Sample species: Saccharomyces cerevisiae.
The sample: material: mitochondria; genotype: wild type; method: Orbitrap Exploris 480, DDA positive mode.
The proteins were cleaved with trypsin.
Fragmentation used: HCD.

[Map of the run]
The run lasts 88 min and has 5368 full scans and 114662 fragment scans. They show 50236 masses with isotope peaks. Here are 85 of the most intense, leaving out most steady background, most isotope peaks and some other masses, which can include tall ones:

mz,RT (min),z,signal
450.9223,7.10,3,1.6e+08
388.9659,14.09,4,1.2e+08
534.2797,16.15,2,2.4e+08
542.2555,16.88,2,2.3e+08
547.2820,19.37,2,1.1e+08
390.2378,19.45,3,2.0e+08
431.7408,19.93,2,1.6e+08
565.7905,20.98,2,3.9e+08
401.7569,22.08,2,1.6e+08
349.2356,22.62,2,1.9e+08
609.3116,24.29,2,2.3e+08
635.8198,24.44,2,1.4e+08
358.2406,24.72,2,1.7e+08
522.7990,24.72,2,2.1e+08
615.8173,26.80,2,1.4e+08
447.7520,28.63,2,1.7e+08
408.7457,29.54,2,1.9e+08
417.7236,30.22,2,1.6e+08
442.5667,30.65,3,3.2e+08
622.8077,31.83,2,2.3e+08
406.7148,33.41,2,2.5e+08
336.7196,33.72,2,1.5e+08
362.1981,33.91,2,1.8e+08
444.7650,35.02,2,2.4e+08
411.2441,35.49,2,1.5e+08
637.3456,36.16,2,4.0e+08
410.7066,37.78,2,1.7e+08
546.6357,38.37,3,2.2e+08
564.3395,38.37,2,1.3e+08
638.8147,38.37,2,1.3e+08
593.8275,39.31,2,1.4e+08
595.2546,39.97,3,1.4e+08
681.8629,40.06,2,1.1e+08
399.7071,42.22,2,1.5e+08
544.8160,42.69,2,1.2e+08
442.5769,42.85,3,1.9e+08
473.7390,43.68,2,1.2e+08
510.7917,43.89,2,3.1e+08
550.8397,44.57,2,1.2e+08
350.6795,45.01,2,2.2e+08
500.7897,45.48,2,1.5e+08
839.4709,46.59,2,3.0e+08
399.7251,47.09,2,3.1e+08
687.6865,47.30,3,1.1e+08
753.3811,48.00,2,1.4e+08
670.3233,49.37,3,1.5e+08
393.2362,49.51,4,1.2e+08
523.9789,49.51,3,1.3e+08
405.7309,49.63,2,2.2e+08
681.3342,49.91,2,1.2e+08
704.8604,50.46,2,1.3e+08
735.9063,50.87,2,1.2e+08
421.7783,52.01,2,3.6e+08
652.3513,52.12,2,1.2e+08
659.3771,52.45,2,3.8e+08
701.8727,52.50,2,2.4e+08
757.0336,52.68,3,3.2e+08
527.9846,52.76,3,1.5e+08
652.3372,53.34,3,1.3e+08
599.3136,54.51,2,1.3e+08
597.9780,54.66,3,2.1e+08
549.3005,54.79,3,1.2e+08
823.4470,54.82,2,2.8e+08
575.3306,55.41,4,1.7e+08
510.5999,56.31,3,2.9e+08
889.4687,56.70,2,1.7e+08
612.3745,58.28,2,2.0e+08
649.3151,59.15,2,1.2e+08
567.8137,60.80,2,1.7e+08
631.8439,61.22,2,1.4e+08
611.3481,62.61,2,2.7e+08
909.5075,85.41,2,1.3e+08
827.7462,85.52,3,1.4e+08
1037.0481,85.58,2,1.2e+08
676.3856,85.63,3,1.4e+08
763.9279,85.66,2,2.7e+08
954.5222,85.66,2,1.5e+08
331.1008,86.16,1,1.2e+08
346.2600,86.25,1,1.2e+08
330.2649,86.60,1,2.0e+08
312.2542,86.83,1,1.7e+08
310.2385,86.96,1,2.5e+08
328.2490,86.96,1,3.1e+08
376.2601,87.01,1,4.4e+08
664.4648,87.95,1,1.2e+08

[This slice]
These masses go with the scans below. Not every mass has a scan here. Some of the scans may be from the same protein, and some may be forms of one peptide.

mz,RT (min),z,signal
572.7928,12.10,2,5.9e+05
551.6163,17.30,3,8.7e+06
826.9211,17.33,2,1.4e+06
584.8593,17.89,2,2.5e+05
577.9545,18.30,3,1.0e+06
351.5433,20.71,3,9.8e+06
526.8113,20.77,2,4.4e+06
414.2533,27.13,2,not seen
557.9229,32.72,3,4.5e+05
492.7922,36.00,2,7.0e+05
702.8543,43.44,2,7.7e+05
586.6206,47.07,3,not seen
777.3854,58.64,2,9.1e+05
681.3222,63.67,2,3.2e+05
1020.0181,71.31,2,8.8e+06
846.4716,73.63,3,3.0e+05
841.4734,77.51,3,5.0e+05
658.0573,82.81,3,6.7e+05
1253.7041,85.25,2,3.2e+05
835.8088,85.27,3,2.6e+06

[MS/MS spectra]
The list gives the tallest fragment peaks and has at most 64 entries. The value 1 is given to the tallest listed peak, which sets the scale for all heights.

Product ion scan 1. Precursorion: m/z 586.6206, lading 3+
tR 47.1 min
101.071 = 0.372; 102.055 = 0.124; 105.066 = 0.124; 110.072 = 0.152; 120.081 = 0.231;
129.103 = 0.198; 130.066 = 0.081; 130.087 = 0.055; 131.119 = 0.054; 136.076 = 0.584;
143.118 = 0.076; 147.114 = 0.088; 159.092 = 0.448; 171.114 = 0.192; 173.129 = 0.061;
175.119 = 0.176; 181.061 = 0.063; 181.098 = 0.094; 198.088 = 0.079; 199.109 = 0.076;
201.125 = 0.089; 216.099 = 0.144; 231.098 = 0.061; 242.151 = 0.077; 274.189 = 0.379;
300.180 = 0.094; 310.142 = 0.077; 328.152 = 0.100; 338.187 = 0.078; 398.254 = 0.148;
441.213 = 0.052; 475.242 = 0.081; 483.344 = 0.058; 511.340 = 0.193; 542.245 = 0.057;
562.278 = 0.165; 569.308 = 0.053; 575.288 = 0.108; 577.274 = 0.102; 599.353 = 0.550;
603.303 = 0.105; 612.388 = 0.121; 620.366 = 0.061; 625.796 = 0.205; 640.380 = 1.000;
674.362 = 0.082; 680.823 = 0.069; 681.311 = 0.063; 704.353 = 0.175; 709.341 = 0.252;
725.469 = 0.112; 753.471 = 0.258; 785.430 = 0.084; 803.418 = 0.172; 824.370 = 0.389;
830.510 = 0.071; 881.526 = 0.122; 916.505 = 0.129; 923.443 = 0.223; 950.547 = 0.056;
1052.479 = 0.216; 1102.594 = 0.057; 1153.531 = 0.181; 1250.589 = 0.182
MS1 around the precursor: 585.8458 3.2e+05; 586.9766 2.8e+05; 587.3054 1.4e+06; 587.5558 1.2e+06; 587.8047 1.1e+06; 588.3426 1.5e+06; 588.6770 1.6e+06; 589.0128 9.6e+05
Top candidate: YGTGNYWLVTGHYAR (90%)
From: Mitochondrial tRNA-specific 2-thiouridylase 1 (SLM3, Q12093)
Ion assignments:
Imm-H 110.072
Imm-Y 136.076
Imm-W 159.092
y1 175.119
y5 603.303
y6 704.353
y7 803.418
y8 916.505
y9 1102.594

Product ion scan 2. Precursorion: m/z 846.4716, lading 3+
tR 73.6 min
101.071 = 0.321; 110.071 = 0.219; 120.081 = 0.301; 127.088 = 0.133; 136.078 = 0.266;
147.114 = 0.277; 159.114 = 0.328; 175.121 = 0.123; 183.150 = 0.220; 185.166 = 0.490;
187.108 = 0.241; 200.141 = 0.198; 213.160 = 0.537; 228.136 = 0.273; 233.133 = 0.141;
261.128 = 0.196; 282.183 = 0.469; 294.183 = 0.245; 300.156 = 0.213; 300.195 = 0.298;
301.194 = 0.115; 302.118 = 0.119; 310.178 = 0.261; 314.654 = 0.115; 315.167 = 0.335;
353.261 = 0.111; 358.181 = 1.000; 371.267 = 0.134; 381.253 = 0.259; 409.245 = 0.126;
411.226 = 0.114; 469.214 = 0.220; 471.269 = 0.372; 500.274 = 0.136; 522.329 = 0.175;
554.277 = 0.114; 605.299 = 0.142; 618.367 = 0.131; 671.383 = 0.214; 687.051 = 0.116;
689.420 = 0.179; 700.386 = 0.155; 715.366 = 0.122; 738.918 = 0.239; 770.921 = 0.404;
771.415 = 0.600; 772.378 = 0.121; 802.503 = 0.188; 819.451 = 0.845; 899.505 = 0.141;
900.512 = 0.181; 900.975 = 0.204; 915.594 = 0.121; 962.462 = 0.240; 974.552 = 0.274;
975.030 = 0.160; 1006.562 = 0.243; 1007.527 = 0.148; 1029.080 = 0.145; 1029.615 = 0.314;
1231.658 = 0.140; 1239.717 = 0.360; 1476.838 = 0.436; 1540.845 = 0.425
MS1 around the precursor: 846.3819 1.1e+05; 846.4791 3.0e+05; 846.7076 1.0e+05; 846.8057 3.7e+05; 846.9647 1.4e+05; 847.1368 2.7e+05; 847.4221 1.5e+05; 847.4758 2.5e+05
Top candidate: LVSVQPIM[Oxidation]IPGM[Oxidation]PLEHLQLVYK (90%)
From: Inner membrane mitoribosome receptor MBA1, mitochondrial (MBA1, P38300)
Ion assignments:
Imm-Q 101.071
Imm-H 110.071
Imm-Y 136.078
y1 147.114
a2 185.166
b2 213.160
b3-18 282.183
b3 300.195
int PGM[Oxidation] 302.118
y2 310.178
int SVQ 315.167
int PIM[Oxidation] 358.181
b4-18 381.253
y3 409.245
int PIM[Oxidation]I 471.269
y4 522.329
y13-64(2+) 738.918
y13(2+) 770.921
y15(2+) 900.975
y10 1239.717
y13-64 1476.838
y13 1540.845

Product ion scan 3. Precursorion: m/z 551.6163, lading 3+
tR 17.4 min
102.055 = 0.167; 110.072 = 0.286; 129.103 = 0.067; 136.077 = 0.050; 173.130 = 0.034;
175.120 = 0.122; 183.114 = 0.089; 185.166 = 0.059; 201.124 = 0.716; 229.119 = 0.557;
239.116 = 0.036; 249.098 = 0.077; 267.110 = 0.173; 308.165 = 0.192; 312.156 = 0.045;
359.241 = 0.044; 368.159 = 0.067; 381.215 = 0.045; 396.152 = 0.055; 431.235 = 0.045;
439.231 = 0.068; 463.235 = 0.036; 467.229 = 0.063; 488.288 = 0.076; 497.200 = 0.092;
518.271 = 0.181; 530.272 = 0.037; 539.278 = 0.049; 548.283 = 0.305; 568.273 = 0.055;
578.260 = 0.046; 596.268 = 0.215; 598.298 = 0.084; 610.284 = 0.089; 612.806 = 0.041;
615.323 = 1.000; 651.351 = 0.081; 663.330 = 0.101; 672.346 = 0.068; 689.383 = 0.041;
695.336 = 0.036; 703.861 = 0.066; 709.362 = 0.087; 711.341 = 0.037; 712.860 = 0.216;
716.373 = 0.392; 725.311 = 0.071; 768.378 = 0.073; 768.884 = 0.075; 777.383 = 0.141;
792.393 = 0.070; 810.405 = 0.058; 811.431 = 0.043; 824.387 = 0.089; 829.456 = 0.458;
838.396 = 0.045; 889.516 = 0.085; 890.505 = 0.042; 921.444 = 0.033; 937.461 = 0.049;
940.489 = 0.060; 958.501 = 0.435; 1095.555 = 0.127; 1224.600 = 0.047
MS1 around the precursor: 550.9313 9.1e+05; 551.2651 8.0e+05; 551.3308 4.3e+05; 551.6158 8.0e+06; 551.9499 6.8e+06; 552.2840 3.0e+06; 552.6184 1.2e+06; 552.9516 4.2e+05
Top candidate: VEVTEHELTPSQQR (99%)
From: Large ribosomal subunit protein uL30m (MRPL33, P20084)
Ion assignments:
Imm-E 102.055
Imm-H 110.072
y1 175.120
a2 201.124
b2 229.119
int EH-28 239.116
int EH-18 249.098
int EH 267.110
y5(2+) 308.165
int TEH 368.159
int EHE 396.152
y3 431.235
int VTEH 467.229
int TEHE 497.200
y4 518.271
y9-18(2+) 539.278
y9(2+) 548.283
y5-17 598.298
y10(2+) 612.806
y5 615.323
y11(2+) 663.330
b6 695.336
y12-18(2+) 703.861
y12(2+) 712.860
y6 716.373
y13-18(2+) 768.378
y13-18(2+) iso1 768.884
y13(2+) 777.383
b7 824.387
y7 829.456
b8 937.461
y8-18 940.489
y8 958.501
y9 1095.555
y10 1224.600

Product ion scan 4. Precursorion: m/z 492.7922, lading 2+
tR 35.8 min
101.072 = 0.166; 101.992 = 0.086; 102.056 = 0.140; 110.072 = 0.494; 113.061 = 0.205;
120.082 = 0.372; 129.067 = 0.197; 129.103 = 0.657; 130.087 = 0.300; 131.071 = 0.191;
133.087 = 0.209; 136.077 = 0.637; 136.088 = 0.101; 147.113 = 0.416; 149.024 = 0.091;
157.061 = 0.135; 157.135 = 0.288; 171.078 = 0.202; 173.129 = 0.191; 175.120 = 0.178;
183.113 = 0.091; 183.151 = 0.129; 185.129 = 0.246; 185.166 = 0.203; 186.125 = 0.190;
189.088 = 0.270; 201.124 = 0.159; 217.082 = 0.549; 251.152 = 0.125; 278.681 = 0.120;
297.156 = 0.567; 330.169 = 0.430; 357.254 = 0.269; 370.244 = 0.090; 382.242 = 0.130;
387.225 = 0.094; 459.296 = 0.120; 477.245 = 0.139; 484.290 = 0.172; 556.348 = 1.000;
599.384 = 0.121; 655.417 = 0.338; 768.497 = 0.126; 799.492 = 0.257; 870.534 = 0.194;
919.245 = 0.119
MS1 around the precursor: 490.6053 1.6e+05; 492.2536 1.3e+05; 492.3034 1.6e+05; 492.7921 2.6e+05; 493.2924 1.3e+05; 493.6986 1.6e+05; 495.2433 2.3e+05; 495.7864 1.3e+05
Top candidate: TDLVPAQLK (99%)
From: Glutathione S-transferase omega-like 2 (ECM4, P36156)
Ion assignments:
Imm-Q 101.072
y1-18 129.103
y1-17 130.087
y1 147.113
a2 189.088
b2 217.082
y5(2+) 278.681
int PAQ 297.156
b3 330.169
y3-18 370.244
y4 459.296
y5 556.348
y6 655.417
y7 768.497

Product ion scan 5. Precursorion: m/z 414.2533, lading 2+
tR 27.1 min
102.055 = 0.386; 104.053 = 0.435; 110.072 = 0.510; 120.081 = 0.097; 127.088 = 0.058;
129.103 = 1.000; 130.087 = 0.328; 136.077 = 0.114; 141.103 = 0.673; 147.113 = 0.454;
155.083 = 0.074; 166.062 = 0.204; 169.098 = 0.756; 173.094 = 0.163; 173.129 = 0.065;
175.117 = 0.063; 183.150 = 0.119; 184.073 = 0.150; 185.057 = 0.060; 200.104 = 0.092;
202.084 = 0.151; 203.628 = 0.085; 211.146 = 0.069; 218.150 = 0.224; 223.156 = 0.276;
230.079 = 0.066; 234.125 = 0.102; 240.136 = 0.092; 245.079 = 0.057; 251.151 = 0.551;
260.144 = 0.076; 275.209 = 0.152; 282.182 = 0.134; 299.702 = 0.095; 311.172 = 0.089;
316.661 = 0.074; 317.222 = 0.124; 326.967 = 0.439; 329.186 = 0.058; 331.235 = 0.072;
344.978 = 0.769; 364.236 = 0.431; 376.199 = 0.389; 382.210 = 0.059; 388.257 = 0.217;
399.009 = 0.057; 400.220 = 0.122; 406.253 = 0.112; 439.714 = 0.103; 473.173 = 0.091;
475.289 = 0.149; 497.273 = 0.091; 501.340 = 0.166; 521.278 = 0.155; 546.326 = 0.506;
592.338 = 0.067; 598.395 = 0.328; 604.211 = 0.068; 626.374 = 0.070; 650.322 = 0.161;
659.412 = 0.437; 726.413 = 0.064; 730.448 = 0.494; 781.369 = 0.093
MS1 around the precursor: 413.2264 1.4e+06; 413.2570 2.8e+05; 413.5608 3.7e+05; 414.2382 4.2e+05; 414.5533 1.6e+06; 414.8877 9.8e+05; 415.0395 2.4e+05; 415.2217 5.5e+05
Top candidate: PAIAGSLAK (99%)
From: Large ribosomal subunit protein uL30m (MRPL33, P20084)
Ion assignments:
y1-18 129.103
y1-17 130.087
a2 141.103
y1 147.113
b2 169.098
y2 218.150
b3 282.182
int IAGS 329.186
y3 331.235
y5 475.289
b6 497.273
y6 546.326
y7 659.412
y8 730.448

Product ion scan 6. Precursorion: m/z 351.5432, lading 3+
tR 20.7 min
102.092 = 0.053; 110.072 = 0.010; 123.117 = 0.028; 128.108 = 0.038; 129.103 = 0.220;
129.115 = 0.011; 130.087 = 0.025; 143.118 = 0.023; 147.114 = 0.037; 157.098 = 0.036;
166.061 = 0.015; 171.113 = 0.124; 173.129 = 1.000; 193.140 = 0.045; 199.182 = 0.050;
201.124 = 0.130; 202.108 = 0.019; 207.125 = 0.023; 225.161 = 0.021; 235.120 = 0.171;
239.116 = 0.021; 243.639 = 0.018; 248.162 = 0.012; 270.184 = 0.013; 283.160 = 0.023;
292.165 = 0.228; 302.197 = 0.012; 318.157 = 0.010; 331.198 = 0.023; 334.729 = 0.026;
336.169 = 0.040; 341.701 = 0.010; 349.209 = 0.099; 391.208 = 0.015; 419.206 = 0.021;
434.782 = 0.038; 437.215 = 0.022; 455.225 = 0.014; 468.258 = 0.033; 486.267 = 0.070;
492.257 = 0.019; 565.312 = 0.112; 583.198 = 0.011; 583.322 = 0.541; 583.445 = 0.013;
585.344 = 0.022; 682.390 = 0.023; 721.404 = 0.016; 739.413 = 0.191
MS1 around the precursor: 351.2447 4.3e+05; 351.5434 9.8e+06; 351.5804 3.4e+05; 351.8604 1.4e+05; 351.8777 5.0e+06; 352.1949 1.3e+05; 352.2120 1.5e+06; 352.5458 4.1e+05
Top candidate: SLIGVPHTTK (99%)
From: Large ribosomal subunit protein uL30m (MRPL33, P20084)
Ion assignments:
Imm-H 110.072
y1-18 129.103
y1-17 130.087
int IG-28 143.118
y1 147.114
int GV 157.098
int IG 171.113
a2 173.129
b2 201.124
int PH-28 207.125
int PH 235.120
int HT 239.116
y4(2+) 243.639
y2 248.162
int IGV 270.184
y5-18(2+) 283.160
y5(2+) 292.165
int PHT-18 318.157
y3-18 331.198
int PHT 336.169
y6(2+) 341.701
y3 349.209
int GVPH 391.208
int PHTT 437.215
y4-18 468.258
y4 486.267
y5-18 565.312
y5 583.322
y6 682.390
y7-18 721.404
y7 739.413

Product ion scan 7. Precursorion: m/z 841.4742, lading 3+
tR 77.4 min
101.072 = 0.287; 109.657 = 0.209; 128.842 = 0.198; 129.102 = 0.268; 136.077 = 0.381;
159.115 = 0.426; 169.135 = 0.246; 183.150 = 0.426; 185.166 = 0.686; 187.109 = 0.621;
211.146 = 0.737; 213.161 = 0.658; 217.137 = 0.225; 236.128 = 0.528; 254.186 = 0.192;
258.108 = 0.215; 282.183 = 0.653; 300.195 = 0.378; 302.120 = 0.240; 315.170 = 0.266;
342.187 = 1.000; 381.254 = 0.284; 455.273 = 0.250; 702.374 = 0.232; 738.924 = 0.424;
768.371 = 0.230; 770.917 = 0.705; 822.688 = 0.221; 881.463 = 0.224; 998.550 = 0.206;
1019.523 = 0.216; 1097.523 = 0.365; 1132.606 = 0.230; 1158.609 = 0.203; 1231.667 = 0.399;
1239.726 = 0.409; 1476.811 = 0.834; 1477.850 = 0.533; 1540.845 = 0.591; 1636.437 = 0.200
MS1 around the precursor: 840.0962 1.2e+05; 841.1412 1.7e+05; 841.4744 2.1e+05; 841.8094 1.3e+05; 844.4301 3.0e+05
Top candidate: LVSVQPIMIPGM[Oxidation]PLEHLQLVYK with an M+1 precursor (55%)
From: Inner membrane mitoribosome receptor MBA1, mitochondrial (MBA1, P38300), if the peptide is right
Ion assignments:
Imm-Q 101.072
y1-18 129.102
Imm-Y 136.077
a2 185.166
b2 213.161
b3-18 282.183
b3 300.195
int PGM[Oxidation] 302.120
int SVQ 315.170
int PIM 342.187
b4-18 381.254
int PIMI 455.273
y13-64(2+) 738.924
y13(2+) 770.917
y10 1239.726
y13 1540.845

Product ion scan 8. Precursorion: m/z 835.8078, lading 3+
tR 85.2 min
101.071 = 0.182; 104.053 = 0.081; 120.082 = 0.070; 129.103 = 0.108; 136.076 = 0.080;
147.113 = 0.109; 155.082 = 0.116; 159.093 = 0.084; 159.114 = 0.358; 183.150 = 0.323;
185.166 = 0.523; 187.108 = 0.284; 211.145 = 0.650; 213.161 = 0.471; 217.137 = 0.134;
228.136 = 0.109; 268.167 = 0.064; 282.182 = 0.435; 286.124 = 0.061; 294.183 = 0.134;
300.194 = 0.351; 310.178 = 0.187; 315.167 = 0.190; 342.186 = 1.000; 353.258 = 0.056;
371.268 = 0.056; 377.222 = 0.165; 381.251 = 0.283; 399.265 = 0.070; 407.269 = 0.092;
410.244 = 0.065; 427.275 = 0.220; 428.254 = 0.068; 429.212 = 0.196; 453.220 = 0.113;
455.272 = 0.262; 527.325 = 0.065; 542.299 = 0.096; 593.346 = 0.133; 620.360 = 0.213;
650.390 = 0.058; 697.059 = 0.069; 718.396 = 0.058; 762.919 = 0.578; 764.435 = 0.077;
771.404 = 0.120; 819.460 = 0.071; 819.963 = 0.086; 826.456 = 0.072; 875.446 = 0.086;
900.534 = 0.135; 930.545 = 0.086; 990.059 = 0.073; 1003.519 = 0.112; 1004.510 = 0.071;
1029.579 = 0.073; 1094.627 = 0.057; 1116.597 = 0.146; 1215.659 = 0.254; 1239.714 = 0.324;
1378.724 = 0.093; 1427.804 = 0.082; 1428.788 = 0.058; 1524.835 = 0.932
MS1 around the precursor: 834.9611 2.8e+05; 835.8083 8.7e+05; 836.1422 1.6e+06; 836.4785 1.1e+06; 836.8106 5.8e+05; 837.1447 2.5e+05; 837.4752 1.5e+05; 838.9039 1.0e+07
Relative to scan 2, the neutral mass is about 31.99 Da lighter. Shared peaks include scan 2's b2, b3, y1, y2 and y10.
Top candidate: LVSVQPIMIPGMPLEHLQLVYK (99%)
From: Inner membrane mitoribosome receptor MBA1, mitochondrial (MBA1, P38300)
Ion assignments:
Imm-Q 101.071
Imm-M 104.053
y1-18 129.103
Imm-Y 136.076
y1 147.113
int PG 155.082
int VS-28 159.114
int PI-28 183.150
a2 185.166
int VS 187.108
int PI 211.145
b2 213.161
int VQ 228.136
int IPG 268.167
b3-18 282.182
int PGM 286.124
b3 300.194
y2 310.178
int SVQ 315.167
int PIM 342.186
a4 371.268
b4-18 381.251
b4 399.265
int PIMI 455.272
b5 527.325
y10(2+) 620.360
y5 650.390
int PLEHLQ 718.396
y13(2+) 762.919
y14(2+) 819.460
y14(2+) iso1 819.963
y7 900.534
y17(2+) 990.059
y8 1029.579
y10 1239.714
y13 1524.835

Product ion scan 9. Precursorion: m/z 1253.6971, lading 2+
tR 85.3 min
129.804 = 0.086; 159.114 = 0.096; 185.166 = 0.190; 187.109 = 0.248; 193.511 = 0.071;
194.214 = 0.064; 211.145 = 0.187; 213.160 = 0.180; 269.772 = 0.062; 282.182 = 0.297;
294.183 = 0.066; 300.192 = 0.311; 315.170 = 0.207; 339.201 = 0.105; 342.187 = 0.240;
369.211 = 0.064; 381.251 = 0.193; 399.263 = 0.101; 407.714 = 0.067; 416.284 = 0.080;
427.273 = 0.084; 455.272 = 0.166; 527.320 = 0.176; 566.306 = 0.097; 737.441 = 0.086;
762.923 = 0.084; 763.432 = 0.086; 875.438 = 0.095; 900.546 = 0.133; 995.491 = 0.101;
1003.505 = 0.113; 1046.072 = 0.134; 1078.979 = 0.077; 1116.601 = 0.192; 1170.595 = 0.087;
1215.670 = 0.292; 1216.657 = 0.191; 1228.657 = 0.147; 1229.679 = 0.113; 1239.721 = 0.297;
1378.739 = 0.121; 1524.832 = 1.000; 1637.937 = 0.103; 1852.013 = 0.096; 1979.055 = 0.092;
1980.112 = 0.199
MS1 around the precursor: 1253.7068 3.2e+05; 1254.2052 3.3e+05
Top candidate: LVSVQPIMIPGMPLEHLQLVYK with an M+1 precursor (70%); else LVSVQ[Deamidated]PIMIPGMPLEHLQLVYK (20%)
The 1 Da shift has two readings: isotope or deamidation.
From: Inner membrane mitoribosome receptor MBA1, mitochondrial (MBA1, P38300)
Ion assignments, assuming the first:
int VS-28 159.114
a2 185.166
int VS 187.109
int PI 211.145
b2 213.160
b3-18 282.182
b3 300.192
int SVQ 315.170
int PIM 342.187
b4-18 381.251
b4 399.263
int PIMI 455.272
b5 527.320
y13(2+) 762.923
y13(2+) iso1 763.432
y7 900.546
y10 1239.721
y13 1524.832
y14 1637.937
y17 1979.055

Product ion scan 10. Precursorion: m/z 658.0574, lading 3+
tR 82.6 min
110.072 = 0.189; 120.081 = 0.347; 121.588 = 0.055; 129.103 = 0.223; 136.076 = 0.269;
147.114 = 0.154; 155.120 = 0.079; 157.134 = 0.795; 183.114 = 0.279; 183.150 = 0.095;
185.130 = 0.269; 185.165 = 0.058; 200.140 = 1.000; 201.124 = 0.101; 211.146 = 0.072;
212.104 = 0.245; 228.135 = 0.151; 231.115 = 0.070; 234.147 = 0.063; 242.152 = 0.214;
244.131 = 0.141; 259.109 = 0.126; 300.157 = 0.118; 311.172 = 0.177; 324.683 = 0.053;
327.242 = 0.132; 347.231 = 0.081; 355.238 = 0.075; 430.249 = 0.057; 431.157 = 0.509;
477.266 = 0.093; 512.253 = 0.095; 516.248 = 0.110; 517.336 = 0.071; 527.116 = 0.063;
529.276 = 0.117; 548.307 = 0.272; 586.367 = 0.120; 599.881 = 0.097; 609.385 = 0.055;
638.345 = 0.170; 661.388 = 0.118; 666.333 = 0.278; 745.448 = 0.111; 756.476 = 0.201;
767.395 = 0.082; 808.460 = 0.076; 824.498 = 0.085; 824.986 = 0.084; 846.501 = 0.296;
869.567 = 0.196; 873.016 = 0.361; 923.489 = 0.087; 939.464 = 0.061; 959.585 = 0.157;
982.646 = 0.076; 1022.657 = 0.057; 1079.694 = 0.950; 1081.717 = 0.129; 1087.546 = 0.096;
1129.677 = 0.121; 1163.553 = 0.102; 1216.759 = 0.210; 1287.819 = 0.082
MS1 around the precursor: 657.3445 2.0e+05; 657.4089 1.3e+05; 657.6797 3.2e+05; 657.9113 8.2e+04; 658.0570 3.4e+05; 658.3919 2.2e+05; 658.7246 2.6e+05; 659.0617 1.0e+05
Top candidate: NLPNVFAHPLIVANALIR (90%)
From: Inner membrane mitoribosome receptor MBA1, mitochondrial (MBA1, P38300)
Ion assignments:
Imm-H 110.072
Imm-F 120.081
a2 200.140
b2 228.135
int PNV 311.172
int PNVFA 529.276
y5 586.367
y7 756.476
y15(2+) 824.498
y8 869.567
y16(2+) 873.016
y9 982.646
y10 1079.694
y11 1216.759
y12 1287.819

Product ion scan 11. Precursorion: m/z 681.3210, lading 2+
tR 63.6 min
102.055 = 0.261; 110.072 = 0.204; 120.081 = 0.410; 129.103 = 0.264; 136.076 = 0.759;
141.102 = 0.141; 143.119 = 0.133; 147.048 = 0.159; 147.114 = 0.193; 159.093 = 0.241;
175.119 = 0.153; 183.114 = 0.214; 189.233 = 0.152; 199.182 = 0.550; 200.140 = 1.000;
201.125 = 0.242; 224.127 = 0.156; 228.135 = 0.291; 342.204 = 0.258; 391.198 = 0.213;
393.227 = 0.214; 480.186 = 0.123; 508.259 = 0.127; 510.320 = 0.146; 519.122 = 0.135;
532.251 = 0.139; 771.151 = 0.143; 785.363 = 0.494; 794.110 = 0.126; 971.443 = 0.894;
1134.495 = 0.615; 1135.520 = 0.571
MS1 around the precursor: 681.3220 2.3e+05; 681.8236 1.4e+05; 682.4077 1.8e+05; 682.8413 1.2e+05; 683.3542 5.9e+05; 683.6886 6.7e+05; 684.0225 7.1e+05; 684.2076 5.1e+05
Top candidate: NLYWNYDAFR (99%)
From: Glutathione S-transferase omega-like 2 (ECM4, P36156)
Ion assignments:
Imm-F 120.081
Imm-Y 136.076
Imm-W 159.093
y1 175.119
a2 200.140
b2 228.135
b3 391.198
y3 393.227
y4 508.259
y6 785.363
y7 971.443
y8 1134.495

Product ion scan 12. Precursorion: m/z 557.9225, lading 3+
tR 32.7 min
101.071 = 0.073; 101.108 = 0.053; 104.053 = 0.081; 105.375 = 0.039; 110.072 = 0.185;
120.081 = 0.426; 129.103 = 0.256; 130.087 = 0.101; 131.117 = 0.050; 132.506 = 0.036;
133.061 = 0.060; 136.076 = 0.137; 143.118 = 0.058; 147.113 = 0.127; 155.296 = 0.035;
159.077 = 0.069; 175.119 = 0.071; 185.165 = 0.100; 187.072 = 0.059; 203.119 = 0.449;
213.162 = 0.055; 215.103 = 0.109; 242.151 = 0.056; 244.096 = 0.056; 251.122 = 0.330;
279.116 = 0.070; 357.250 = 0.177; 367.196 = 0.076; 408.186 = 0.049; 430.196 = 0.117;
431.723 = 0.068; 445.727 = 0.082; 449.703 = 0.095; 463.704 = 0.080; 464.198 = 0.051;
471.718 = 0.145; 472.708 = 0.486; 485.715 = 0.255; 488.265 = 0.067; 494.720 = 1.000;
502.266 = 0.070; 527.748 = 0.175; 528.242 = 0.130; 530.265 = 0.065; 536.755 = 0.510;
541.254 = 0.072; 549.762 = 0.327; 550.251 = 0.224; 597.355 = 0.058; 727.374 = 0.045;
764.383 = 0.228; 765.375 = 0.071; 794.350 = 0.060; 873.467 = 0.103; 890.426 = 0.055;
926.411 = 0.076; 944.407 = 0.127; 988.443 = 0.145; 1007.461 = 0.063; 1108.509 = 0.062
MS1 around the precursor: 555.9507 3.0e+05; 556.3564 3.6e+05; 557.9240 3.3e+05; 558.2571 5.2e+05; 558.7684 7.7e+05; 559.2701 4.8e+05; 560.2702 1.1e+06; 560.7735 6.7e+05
Top candidate: FMVDATNEPHYGYK (99%)
From: Glutathione S-transferase omega-like 2 (ECM4, P36156)
Ion assignments:
Imm-K 101.108
Imm-M 104.053
Imm-H 110.072
Imm-F 120.081
y1-18 129.103
y1-17 130.087
Imm-Y 136.076
y1 147.113
a2 251.122
b2 279.116
y3 367.196
y4 530.265
y6 764.383
y8 1007.461
y9 1108.509

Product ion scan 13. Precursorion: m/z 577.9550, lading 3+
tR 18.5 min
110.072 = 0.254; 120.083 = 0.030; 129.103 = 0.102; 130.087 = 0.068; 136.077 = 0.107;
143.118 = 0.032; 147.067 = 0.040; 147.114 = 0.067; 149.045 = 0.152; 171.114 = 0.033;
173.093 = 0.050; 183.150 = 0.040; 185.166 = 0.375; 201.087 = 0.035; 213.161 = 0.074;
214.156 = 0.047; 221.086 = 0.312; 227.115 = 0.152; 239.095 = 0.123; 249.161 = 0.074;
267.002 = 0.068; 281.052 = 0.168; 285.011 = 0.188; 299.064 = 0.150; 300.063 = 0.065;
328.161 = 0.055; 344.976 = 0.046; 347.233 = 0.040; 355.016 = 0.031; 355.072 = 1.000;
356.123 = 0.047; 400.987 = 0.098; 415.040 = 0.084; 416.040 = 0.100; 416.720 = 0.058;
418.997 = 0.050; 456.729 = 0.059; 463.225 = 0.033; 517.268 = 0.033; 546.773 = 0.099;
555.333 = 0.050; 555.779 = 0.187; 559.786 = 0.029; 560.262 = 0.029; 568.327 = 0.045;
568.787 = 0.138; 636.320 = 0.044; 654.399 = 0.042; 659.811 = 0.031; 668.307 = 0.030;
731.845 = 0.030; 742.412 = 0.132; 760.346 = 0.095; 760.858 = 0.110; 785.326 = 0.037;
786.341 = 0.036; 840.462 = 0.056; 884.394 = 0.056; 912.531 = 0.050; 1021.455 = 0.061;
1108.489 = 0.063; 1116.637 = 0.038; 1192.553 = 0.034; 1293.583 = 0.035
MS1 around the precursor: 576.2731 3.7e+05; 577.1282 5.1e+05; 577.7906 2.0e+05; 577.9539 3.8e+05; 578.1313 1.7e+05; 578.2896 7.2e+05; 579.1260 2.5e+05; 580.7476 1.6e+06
Top candidate: VLGSGPISHVNNNDTHA (99%)
From: Mitochondrial tRNA-specific 2-thiouridylase 1 (SLM3, Q12093)
Ion assignments:
Imm-H 110.072
a2 185.166
b2 213.161
y2 227.115
y3 328.161
y12(2+) 659.811
y14(2+) 731.845
y15(2+) 760.346
y7 785.326
y8 884.394
y9 1021.455
y10 1108.489

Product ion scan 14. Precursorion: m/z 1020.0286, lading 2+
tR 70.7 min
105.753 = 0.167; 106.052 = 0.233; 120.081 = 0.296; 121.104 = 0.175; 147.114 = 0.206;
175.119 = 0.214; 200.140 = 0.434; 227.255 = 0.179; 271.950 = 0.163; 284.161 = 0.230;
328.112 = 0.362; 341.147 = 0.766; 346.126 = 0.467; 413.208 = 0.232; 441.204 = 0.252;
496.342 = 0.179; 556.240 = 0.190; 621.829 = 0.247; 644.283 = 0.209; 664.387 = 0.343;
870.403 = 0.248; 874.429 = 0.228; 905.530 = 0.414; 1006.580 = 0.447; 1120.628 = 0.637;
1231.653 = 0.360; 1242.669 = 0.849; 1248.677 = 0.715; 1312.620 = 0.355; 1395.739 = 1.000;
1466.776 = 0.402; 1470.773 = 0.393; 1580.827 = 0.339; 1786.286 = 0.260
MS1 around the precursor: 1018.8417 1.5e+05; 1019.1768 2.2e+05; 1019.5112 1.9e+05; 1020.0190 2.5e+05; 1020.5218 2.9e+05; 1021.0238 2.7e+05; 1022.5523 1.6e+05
Top candidate: EDTINAFQNTGALTLQFR (90%)
From: Mitochondrial tRNA-specific 2-thiouridylase 1 (SLM3, Q12093)
Ion assignments:
Imm-F 120.081
y1 175.119
b3-18 328.112
b3 346.126
b4-18 441.204
b6 644.283
y5 664.387
y8 905.530
y9 1006.580
y10 1120.628
y11-17 1231.653
y11 1248.677
y12 1395.739
y13 1466.776
y14 1580.827

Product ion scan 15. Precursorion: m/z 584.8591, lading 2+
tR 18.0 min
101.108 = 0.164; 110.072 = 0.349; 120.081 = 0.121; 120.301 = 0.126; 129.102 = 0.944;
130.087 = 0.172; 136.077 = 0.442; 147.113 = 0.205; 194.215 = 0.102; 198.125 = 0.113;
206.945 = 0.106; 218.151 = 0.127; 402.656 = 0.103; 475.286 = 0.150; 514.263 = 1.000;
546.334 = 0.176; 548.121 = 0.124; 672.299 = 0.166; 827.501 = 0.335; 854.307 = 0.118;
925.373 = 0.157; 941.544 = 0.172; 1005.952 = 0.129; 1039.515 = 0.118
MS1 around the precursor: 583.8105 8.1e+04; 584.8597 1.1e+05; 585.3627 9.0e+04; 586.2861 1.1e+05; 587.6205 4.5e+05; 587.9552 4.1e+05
Against scan 5, the neutral mass is about 341.21 Da heavier. Recurring here: scan 5's y1, y2 and y5.
Top candidate: KVNPAIAGSLAK (99%)
From: Large ribosomal subunit protein uL30m (MRPL33, P20084)
Ion assignments:
a1 101.108
y1-18 129.102
y1-17 130.087
y1 147.113
y2 218.151
y5 475.286
y9 827.501
y10 941.544

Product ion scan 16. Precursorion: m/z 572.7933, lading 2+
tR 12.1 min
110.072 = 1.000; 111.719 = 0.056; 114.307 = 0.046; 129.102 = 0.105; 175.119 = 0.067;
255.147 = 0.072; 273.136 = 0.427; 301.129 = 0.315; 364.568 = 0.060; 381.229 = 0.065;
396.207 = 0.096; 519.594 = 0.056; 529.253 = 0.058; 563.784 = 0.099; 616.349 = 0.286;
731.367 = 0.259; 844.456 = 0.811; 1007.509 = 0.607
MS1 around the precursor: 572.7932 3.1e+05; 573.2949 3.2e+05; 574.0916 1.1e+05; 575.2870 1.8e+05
Top candidate: not identified

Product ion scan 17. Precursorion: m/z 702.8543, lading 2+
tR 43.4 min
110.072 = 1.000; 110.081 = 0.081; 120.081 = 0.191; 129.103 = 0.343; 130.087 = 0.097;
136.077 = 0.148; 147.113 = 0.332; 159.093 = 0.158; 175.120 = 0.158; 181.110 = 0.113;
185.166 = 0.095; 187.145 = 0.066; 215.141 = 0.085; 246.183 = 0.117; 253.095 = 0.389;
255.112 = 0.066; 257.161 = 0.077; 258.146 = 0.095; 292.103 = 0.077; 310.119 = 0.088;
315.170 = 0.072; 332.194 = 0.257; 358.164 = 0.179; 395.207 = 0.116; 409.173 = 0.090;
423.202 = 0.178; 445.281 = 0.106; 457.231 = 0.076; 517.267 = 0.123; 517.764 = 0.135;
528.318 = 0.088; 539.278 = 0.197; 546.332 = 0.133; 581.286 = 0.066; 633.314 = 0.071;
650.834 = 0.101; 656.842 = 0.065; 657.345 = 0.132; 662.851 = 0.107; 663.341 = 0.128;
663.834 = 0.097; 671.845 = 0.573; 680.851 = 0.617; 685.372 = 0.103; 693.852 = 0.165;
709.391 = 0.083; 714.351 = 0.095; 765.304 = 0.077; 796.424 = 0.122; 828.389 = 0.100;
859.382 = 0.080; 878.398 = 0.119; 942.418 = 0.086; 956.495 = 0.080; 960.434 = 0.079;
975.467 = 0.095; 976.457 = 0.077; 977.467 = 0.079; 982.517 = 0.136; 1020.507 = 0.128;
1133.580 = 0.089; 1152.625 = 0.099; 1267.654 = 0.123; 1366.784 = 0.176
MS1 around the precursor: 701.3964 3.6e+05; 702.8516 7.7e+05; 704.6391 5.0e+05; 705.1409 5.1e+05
Top candidate: HDGLWSYTIGQK (99%)
From: Mitochondrial tRNA-specific 2-thiouridylase 1 (SLM3, Q12093)
Ion assignments:
Imm-H 110.072
y1-18 129.103
y1-17 130.087
Imm-Y 136.077
y1 147.113
Imm-W 159.093
int TI-28 187.145
int TI 215.141
b2 253.095
y2-18 257.161
y2-17 258.146
b3-18 292.103
b3 310.119
y3-17 315.170
y3 332.194
a4 395.207
b4 423.202
y4 445.281
y5-18 528.318
y5 546.332
precursor-18(2+) 693.852
y6 709.391
y7 796.424
b7 859.382
b8-18 942.418
b8 960.434
y8 982.517
y10 1152.625
y11 1267.654

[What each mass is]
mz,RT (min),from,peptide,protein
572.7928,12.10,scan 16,not assigned,-
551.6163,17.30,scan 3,VEVTEHELTPSQQR,MRPL33
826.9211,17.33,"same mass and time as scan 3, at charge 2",VEVTEHELTPSQQR,MRPL33
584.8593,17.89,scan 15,KVNPAIAGSLAK,MRPL33
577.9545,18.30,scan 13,VLGSGPISHVNNNDTHA,SLM3
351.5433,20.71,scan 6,SLIGVPHTTK,MRPL33
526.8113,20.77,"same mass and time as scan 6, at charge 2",SLIGVPHTTK,MRPL33
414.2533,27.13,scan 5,PAIAGSLAK,MRPL33
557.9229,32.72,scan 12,FMVDATNEPHYGYK,ECM4
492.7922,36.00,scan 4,TDLVPAQLK,ECM4
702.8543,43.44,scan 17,HDGLWSYTIGQK,SLM3
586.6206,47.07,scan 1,YGTGNYWLVTGHYAR,SLM3
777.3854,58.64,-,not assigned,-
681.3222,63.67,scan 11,NLYWNYDAFR,ECM4
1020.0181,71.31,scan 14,EDTINAFQNTGALTLQFR,SLM3
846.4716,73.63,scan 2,LVSVQPIM[Oxidation]IPGM[Oxidation]PLEHLQLVYK,MBA1
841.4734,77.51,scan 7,LVSVQPIMIPGM[Oxidation]PLEHLQLVYK with an M+1 precursor (uncertain),"MBA1, if the peptide is right"
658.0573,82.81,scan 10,NLPNVFAHPLIVANALIR,MBA1
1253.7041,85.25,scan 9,LVSVQPIMIPGMPLEHLQLVYK with an M+1 precursor (uncertain),MBA1
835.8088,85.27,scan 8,LVSVQPIMIPGMPLEHLQLVYK,MBA1

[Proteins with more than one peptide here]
- Scans 1, 13, 14 and 17: 4 peptides of Mitochondrial tRNA-specific 2-thiouridylase 1 (SLM3, Q12093). These scans cover residues 144-158, 270-281, 337-354 and 401-417 of its 417 residues.
- Scans 2, 8, 9 and 10: 2 peptides of Inner membrane mitoribosome receptor MBA1, mitochondrial (MBA1, P38300). These scans cover residues 70-87 and 176-197 of its 278 residues. Scan 7 may belong here too.
- Scans 3, 5, 6 and 15: 4 peptides of Large ribosomal subunit protein uL30m (MRPL33, P20084). These scans cover residues 11-20, 38-49 and 56-69 of its 86 residues.
- Scans 4, 11 and 12: 3 peptides of Glutathione S-transferase omega-like 2 (ECM4, P36156). These scans cover residues 126-139, 197-205 and 325-334 of its 370 residues.